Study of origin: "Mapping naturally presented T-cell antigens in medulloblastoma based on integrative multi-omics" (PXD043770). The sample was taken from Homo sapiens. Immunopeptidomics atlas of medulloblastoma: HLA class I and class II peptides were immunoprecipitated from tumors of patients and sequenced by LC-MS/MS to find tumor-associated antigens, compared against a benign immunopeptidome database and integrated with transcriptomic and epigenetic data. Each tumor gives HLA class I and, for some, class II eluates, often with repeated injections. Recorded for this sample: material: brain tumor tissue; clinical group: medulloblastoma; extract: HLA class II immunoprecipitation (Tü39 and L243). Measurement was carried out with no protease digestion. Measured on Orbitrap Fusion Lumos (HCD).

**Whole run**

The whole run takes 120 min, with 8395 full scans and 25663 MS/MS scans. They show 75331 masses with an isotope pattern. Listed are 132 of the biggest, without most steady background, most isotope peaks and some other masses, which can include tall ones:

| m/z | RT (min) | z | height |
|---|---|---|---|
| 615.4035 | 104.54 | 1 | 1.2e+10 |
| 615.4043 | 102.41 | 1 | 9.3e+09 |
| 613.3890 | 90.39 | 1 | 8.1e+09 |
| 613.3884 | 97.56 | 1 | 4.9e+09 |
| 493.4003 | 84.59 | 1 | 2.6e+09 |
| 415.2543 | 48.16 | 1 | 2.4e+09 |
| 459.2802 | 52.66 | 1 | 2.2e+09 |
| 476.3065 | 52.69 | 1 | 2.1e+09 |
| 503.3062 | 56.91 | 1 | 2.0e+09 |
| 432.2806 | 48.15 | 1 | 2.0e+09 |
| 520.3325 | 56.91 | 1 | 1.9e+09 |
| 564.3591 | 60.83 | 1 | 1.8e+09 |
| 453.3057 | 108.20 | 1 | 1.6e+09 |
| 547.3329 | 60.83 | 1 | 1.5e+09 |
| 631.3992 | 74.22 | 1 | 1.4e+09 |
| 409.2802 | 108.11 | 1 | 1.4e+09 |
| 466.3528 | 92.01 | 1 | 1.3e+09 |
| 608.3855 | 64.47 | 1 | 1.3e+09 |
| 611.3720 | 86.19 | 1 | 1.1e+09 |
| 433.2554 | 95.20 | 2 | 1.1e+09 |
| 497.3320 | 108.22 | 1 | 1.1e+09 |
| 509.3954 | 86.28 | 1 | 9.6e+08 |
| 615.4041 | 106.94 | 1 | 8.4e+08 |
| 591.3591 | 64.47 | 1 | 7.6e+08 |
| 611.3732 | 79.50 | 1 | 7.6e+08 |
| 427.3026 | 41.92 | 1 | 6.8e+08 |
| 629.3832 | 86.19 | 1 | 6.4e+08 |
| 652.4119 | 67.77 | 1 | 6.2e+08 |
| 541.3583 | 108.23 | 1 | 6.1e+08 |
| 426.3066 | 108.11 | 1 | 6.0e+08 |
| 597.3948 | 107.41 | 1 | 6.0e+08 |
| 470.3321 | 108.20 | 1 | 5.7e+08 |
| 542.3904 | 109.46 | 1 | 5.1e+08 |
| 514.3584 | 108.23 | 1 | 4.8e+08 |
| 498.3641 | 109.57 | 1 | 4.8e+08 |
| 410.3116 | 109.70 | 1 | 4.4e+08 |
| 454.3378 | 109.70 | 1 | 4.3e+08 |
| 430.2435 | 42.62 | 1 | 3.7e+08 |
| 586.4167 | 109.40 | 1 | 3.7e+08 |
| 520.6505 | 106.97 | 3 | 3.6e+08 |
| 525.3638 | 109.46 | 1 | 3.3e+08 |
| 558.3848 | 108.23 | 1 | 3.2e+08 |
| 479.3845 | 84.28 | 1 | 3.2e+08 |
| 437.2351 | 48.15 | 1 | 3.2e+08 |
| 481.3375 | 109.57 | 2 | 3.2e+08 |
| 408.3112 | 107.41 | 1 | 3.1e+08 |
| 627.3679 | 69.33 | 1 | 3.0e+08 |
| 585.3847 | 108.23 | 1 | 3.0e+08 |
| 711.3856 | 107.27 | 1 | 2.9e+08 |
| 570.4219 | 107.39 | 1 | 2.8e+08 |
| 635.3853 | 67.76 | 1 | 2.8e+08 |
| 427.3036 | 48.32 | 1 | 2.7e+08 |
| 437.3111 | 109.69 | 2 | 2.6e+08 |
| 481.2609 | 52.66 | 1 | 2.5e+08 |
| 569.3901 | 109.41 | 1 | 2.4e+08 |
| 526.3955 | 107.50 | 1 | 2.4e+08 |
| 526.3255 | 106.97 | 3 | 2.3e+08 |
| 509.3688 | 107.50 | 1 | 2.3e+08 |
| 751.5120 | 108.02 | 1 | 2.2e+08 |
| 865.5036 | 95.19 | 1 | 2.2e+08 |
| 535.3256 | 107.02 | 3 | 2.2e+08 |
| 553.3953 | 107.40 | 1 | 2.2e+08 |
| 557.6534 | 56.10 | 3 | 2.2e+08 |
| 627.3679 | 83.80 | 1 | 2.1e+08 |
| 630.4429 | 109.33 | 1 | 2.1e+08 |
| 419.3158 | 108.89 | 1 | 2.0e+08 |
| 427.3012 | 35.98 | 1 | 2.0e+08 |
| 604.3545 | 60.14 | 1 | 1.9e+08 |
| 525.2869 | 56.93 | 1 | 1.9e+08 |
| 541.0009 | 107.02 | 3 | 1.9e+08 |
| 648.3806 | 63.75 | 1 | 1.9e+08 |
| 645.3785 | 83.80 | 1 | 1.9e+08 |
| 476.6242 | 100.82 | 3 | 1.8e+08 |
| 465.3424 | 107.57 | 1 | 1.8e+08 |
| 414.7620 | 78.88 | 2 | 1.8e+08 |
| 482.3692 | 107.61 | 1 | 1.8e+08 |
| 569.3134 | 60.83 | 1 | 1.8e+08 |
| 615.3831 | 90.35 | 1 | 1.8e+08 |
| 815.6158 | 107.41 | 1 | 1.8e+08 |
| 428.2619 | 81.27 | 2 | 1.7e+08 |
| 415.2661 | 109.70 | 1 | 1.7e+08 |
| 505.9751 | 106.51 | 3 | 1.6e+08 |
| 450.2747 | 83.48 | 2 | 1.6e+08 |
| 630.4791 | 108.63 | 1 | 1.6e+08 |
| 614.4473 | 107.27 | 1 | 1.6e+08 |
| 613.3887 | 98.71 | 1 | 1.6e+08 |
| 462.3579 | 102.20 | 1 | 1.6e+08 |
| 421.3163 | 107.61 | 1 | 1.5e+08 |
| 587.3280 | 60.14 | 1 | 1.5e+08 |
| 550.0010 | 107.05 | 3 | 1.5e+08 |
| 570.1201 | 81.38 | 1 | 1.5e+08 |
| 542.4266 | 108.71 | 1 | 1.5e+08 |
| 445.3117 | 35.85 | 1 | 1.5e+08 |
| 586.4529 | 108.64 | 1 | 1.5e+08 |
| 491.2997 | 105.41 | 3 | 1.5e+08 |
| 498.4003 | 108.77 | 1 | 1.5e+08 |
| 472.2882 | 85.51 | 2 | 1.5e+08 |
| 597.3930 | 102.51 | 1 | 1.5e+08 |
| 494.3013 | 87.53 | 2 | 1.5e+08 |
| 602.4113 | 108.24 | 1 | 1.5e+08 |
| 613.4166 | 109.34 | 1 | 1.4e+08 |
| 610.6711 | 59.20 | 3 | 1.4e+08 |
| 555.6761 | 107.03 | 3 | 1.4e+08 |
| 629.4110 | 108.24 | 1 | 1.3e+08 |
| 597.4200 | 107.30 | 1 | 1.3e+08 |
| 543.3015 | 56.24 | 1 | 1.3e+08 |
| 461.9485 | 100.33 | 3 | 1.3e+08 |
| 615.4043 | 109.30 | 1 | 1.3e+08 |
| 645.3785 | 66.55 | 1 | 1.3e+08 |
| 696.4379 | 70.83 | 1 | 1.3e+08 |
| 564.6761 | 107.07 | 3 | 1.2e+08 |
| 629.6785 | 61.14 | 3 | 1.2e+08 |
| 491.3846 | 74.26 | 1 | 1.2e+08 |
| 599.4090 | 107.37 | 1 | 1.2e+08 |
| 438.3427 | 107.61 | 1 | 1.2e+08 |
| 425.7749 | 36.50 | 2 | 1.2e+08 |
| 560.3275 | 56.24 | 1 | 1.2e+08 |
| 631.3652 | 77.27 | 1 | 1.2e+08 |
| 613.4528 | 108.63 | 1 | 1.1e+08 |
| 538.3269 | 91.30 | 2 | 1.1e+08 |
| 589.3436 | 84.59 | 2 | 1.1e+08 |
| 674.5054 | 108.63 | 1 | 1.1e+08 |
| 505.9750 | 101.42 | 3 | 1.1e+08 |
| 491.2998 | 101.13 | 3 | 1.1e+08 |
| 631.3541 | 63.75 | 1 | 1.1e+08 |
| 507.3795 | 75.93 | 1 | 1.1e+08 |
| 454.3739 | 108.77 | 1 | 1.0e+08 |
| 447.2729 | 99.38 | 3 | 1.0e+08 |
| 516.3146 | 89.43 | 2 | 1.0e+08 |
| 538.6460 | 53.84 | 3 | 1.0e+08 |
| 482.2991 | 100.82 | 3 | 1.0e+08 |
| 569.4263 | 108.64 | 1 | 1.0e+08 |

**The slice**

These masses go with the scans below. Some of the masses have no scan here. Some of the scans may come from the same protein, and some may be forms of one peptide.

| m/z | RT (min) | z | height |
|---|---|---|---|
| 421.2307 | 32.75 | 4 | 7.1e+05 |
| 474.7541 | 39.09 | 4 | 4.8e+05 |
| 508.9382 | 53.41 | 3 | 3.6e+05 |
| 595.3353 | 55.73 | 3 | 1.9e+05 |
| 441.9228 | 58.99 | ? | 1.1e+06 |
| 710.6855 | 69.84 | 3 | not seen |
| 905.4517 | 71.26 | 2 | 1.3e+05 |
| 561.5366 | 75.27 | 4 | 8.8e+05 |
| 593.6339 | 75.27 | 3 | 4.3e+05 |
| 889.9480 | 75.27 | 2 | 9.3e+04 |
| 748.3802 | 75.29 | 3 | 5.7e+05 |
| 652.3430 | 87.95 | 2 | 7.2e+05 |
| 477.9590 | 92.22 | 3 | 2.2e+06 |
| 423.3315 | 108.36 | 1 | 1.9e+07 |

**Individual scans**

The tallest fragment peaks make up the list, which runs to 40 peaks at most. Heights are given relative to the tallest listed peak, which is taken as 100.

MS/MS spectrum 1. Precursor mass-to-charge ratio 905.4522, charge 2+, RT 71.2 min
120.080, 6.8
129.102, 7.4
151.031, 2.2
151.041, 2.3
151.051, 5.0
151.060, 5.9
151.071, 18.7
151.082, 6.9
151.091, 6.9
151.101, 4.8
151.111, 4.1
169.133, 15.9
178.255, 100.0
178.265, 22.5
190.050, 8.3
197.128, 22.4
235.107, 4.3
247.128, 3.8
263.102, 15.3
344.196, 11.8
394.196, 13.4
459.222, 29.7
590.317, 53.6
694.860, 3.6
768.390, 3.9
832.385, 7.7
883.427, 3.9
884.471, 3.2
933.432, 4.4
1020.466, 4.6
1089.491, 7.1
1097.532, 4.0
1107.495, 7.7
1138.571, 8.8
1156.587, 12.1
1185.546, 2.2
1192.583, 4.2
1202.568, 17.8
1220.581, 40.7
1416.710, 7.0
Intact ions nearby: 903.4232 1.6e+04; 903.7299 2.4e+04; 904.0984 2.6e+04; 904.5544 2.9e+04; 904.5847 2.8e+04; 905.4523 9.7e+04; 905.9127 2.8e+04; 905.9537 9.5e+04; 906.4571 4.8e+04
Putative peptide: GPESSM[Oxidation]KVTSSIPVFDL
ID confidence: fairly confident
Competing matches: none close
Source protein: Pogo transposable element with ZNF domain (POGZ, Q7Z3K3)
Ions assigned: 247.128 [y2], 394.196 [y3], 590.317 [y5], 832.385 [b8], 933.432 [b9], 1020.466 [b10], 1107.495 [b11], 1220.581 [b12], 1416.710 [b14], 768.390 [b8-CH4SO], 1089.491 [b11-H2O], 1156.587 [b12-CH4SO], 1202.568 [b12-H2O], 1192.583 [a12], 344.196 [int. PVF], 459.222 [int. PVFD], 120.080 [imm(F)]

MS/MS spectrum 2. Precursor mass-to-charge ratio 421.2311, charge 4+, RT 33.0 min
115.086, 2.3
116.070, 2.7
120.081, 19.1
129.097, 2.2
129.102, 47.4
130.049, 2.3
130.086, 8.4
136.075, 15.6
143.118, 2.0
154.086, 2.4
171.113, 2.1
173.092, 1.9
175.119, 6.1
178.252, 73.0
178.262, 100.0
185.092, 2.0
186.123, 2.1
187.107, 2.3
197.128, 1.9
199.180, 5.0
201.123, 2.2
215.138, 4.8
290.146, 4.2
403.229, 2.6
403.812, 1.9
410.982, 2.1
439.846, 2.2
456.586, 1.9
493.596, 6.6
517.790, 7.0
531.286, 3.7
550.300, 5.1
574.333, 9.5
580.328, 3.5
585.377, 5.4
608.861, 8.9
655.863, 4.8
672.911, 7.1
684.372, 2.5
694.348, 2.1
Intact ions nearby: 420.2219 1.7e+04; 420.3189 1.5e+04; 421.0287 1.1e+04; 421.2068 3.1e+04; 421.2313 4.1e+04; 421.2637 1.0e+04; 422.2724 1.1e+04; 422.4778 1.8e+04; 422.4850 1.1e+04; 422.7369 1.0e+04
Putative peptide: GKEGYIERKAFLDR
ID confidence: confident
Competing matches: none close
Source protein: Craniofacial development protein 1 (CFDP1, Q9UEE9)
Ions assigned: 175.119 [y1], 290.146 [y2], 403.229 [y3], 550.300 [y4], 517.790 [y8++], 574.333 [y9++], 655.863 [y10++], 684.372 [y11++], 456.586 [y11+++], 186.123 [b2], 531.286 [b9++], 120.081 [imm(F)], 136.075 [imm(Y)]

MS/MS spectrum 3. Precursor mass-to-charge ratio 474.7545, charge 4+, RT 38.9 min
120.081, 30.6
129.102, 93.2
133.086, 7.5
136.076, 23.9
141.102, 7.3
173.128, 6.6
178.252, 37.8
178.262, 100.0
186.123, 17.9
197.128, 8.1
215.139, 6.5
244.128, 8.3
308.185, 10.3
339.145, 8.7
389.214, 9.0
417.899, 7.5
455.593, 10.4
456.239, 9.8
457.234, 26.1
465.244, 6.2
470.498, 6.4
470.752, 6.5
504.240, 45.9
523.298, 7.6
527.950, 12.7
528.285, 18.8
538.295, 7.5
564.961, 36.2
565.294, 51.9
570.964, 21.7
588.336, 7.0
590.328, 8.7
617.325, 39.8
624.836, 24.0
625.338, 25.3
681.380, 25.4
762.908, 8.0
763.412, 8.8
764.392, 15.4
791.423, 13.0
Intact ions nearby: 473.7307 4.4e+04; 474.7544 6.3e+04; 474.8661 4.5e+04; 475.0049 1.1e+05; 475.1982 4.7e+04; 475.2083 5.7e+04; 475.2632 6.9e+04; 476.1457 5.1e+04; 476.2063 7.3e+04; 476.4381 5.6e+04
Against scan 2, this peptide measures about 214.09 Da heavier. Recurring here: that scan's b2. Moved by the same mass, divided by the ion's charge: scan 2's y1 to 389.214 (y3 here), y2 to 504.240 (y4 here), y3 to 617.325 (y5 here), y4 to 764.392 (y6 here), y8++ to 624.836 (y10++ here).
Putative peptide: GKEGYIERKAFLDRVD
ID confidence: confident
Competing matches: none close
Source protein: Craniofacial development protein 1 (CFDP1, Q9UEE9)
Ions assigned: 389.214 [y3], 504.240 [y4], 617.325 [y5], 764.392 [y6], 624.836 [y10++], 681.380 [y11++], 762.908 [y12++], 791.423 [y13++], 527.950 [y13+++], 570.964 [y14+++], 186.123 [b2], 470.498 [precursor-NH3++++], 120.081 [imm(F)], 136.076 [imm(Y)], 470.752 [precursor-NH3++++ isotope], 528.285 [y13+++ isotope], 625.338 [y10++ isotope], 763.412 [y12++ isotope]

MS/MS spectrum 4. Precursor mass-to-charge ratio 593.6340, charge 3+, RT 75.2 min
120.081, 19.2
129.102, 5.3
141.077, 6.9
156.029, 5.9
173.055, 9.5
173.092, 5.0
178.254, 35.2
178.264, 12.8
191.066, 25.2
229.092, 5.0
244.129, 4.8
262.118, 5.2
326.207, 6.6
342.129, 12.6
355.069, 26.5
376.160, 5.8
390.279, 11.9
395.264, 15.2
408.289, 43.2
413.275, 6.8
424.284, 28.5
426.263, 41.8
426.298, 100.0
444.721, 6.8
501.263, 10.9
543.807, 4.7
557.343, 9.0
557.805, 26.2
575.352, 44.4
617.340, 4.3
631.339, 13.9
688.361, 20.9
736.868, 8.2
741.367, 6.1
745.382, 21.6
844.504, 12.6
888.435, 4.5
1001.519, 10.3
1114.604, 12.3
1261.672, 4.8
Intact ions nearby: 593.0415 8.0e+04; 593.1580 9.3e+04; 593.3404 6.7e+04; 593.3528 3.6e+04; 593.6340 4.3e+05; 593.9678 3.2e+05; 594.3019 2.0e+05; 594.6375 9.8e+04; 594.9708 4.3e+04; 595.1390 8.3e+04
Putative peptide: DKVNFHFILFNNVDG
ID confidence: confident
Competing matches: none close
Source protein: Ubiquitin carboxyl-terminal hydrolase isozyme L1 (UCHL1, P09936)
Ions assigned: 191.066 [y2], 244.129 [b2], 741.367 [b6], 888.435 [b7], 444.721 [b7++], 1001.519 [b8], 501.263 [b8++], 1114.604 [b9], 557.805 [b9++], 1261.672 [b10], 631.339 [b10++], 688.361 [b11++], 745.382 [b12++], 173.055 [y2-H2O], 736.868 [b12-NH3++], 376.160 [int. FNN], 120.081 [imm(F)]

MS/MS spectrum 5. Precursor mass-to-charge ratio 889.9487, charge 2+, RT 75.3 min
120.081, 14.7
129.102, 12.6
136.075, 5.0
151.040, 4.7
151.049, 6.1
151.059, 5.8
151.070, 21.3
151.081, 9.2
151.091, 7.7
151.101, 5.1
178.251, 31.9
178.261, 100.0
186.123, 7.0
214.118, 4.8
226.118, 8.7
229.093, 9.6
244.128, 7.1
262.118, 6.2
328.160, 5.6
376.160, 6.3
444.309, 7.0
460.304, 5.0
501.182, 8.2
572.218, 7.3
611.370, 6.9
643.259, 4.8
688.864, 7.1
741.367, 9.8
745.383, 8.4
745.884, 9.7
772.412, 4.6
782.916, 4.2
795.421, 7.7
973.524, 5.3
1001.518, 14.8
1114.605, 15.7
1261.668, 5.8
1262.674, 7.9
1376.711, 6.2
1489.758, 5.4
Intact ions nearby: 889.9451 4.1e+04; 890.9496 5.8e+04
The same neutral mass as scan 4, in a different charge state and at about the same time. Shared peaks include scan 4's b2, b6, b8, b9, b10 and b12++.
Putative peptide: DKVNFHFILFNNVDG
ID confidence: fairly confident
Competing matches: none close
Source protein: Ubiquitin carboxyl-terminal hydrolase isozyme L1 (UCHL1, P09936)
Ions assigned: 244.128 [b2], 741.367 [b6], 1001.518 [b8], 1114.605 [b9], 1261.668 [b10], 1489.758 [b12], 745.383 [b12++], 226.118 [b2-H2O], 973.524 [a8], 328.160 [int. NNV], 376.160 [int. FNN], 120.081 [imm(F)], 745.884 [b12++ isotope], 1262.674 [b10 isotope]

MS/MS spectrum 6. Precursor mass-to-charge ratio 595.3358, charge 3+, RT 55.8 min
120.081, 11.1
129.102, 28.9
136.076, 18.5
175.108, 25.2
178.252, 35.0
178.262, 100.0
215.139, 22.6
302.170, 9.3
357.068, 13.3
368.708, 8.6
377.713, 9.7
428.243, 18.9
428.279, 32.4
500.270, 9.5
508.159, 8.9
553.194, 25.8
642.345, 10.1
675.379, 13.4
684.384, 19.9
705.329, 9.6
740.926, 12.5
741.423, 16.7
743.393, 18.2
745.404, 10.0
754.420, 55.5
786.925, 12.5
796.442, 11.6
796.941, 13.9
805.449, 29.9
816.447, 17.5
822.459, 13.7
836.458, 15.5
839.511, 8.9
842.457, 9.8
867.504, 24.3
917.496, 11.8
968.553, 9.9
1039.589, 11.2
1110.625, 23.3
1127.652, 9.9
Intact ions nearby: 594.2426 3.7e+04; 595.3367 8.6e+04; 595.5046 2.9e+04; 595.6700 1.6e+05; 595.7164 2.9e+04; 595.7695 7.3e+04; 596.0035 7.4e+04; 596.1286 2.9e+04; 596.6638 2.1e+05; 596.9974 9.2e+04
Putative peptide: QLRELNITAAKEIEVG
ID confidence: confident
Competing matches: none close
Source protein: Small ribosomal subunit protein eS7 (RPS7, P62081)
Ions assigned: 175.108 [y2], 745.404 [y7], 816.447 [y8], 917.496 [y9], 754.420 [b6], 377.713 [b6++], 867.504 [b7], 968.553 [b8], 1039.589 [b9], 1110.625 [b10], 684.384 [b12++], 740.926 [b13++], 805.449 [b14++], 368.708 [b6-H2O++], 675.379 [b12-H2O++], 796.442 [b14-H2O++], 796.941 [b14-NH3++], 839.511 [a7], 215.139 [int. IT], 500.270 [int. KEIE], 741.423 [b13++ isotope]

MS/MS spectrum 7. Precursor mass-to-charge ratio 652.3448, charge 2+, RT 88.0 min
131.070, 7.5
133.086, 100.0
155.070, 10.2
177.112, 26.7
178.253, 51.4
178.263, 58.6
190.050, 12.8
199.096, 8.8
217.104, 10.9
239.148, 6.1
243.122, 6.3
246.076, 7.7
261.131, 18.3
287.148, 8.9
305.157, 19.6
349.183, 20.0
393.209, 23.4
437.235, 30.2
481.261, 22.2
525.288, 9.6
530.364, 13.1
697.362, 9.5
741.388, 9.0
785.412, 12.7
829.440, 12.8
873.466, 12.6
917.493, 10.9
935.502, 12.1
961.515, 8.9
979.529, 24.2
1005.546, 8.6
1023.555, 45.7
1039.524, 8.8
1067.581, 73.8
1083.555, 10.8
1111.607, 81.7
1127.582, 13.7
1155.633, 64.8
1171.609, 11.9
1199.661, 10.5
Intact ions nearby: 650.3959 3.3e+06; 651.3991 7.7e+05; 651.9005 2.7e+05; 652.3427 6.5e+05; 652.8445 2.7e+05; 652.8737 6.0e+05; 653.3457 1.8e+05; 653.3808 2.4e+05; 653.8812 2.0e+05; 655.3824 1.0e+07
Putative peptide: not identified

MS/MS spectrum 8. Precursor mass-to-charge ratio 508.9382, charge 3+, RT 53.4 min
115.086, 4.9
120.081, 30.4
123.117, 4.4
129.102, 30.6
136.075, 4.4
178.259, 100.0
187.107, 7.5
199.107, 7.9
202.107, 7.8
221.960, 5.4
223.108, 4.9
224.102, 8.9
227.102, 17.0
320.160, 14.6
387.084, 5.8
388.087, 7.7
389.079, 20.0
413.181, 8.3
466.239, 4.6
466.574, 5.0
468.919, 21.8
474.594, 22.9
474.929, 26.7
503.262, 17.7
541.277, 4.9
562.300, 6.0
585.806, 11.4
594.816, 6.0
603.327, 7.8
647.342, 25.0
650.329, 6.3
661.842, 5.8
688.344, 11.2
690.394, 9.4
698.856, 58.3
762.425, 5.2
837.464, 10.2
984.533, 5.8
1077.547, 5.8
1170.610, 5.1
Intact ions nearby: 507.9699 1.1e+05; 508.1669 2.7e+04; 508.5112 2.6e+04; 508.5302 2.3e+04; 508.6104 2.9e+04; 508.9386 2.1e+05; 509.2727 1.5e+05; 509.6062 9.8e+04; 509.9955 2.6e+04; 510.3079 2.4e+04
Putative peptide: KPEWFFKKNPFG
ID confidence: confident
Competing matches: none close
Source protein: Glutathione S-transferase omega-1 (GSTO1, P78417)
Ions assigned: 223.108 [y2], 320.160 [y3], 562.300 [y5], 690.394 [y6], 837.464 [y7], 984.533 [y8], 1170.610 [y9], 585.806 [y9++], 650.329 [y10++], 698.856 [y11++], 466.239 [y11+++], 541.277 [b4], 688.344 [b5], 603.327 [b9++], 594.816 [b9-NH3++], 503.262 [precursor-NH3+++], 413.181 [int. PEW], 120.081 [imm(F)], 466.574 [y11+++ isotope]

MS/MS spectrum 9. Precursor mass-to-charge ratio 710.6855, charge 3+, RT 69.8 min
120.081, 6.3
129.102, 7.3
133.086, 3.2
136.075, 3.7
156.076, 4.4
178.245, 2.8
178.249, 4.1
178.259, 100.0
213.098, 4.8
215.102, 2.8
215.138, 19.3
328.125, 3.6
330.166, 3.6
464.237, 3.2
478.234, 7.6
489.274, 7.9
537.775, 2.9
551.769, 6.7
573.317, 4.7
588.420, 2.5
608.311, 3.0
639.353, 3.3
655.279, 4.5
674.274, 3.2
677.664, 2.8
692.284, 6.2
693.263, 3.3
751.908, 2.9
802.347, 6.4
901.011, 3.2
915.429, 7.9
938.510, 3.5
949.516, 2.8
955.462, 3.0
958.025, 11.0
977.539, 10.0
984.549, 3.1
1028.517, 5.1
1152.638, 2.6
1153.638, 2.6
Putative peptide: VDDKVNFHFILFNNVDGH
ID confidence: confident
Competing matches: none close
Source protein: Ubiquitin carboxyl-terminal hydrolase isozyme L1 (UCHL1, P09936)
Ions assigned: 156.076 [y1], 213.098 [y2], 328.125 [y3], 655.279 [y6], 802.347 [y7], 915.429 [y8], 1028.517 [y9], 677.664 [y17+++], 215.102 [b2], 955.462 [b8], 478.234 [b8++], 551.769 [b9++], 608.311 [b10++], 120.081 [imm(F)]
Another precursor seems to contribute: IRYTKLSDPANWLKIDPV [z=3] - 215.138 [y2], 330.166 [y3], 977.539 [b8], 984.549 [y8], 1152.638 [y10]

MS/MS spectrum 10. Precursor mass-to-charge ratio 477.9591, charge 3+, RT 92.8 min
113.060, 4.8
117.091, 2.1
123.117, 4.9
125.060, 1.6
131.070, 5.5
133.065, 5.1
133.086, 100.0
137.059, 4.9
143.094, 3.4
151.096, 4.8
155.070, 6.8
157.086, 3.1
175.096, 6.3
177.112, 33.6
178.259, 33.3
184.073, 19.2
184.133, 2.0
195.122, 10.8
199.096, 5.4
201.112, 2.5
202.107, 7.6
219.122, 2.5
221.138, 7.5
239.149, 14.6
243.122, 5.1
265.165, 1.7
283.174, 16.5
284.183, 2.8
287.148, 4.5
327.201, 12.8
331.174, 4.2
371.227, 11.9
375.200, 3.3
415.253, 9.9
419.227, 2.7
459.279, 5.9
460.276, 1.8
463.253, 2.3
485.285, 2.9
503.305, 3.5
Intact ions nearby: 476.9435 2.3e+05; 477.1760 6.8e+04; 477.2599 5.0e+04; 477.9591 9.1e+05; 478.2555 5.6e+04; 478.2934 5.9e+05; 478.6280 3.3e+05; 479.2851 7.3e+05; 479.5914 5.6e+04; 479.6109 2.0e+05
Putative peptide: unknown

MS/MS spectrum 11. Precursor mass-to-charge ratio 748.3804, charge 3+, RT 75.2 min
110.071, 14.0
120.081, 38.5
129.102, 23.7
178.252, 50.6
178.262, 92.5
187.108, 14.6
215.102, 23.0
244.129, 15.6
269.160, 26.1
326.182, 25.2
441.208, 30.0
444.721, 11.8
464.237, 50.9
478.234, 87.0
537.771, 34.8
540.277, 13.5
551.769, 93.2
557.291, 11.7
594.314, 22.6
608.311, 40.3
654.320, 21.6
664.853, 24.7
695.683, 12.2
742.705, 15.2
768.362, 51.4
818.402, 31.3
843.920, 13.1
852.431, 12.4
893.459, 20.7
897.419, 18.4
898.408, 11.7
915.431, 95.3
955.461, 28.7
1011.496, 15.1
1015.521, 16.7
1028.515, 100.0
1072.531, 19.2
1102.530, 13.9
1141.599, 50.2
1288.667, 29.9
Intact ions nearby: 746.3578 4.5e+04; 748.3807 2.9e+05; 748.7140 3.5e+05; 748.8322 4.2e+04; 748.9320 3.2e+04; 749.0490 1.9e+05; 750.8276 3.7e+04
Relative to scan 9, the neutral mass is about 113.08 Da heavier. Shared peaks include scan 9's b2, b8, b8++, b9++ and b10++. Shifted by that mass: that scan's y1 to 269.160 (y2 here), y2 to 326.182 (y3 here), y3 to 441.208 (y4 here), y6 to 768.362 (y7 here), y7 to 915.431 (y8 here).
Putative peptide: VDDKVNFHFILFNNVDGHL
ID confidence: confident
Competing matches: none close
Source protein: Ubiquitin carboxyl-terminal hydrolase isozyme L1 (UCHL1, P09936)
Ions assigned: 269.160 [y2], 326.182 [y3], 441.208 [y4], 540.277 [y5], 654.320 [y6], 768.362 [y7], 915.431 [y8], 1028.515 [y9], 1141.599 [y10], 1288.667 [y11], 843.920 [y14++], 893.459 [y15++], 1072.531 [y18++], 215.102 [b2], 557.291 [b5], 818.402 [b7], 955.461 [b8], 478.234 [b8++], 1102.530 [b9], 551.769 [b9++], 608.311 [b10++], 664.853 [b11++], 852.431 [b14++], 897.419 [y8-H2O], 898.408 [y8-NH3], 1011.496 [y9-NH3], 187.108 [a2], 742.705 [precursor-NH3+++], 244.129 [int. DK], 110.071 [imm(H)], 120.081 [imm(F)]

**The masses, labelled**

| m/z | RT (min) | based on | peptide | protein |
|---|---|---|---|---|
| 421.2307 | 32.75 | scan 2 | GKEGYIERKAFLDR | CFDP1 |
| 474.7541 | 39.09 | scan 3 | GKEGYIERKAFLDRVD | CFDP1 |
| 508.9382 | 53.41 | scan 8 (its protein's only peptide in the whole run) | KPEWFFKKNPFG | GSTO1 (rests on one peptide) |
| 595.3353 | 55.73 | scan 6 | QLRELNITAAKEIEVG | RPS7 |
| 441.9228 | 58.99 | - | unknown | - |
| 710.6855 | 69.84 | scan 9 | VDDKVNFHFILFNNVDGH | UCHL1 |
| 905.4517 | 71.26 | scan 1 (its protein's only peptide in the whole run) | GPESSM[Oxidation]KVTSSIPVFDL | POGZ (rests on one peptide) |
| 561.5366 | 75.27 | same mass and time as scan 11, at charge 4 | VDDKVNFHFILFNNVDGHL | UCHL1 |
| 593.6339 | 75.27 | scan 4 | DKVNFHFILFNNVDG | UCHL1 |
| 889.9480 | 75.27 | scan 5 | DKVNFHFILFNNVDG | UCHL1 |
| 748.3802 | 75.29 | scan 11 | VDDKVNFHFILFNNVDGHL | UCHL1 |
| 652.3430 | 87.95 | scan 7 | unknown | - |
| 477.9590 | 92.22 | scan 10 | unknown | - |
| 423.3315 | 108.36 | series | probably a PEG-type polymer or detergent, in a series 44.026 Da apart in neutral mass | - |

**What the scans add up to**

- Scans 2 and 3: 2 peptides of Craniofacial development protein 1 (CFDP1, Q9UEE9). These scans cover residues 267-282 of its 299 residues.
- Scans 4, 5, 9 and 11: 3 peptides of Ubiquitin carboxyl-terminal hydrolase isozyme L1 (UCHL1, P09936). These scans cover residues 154-172 of its 223 residues.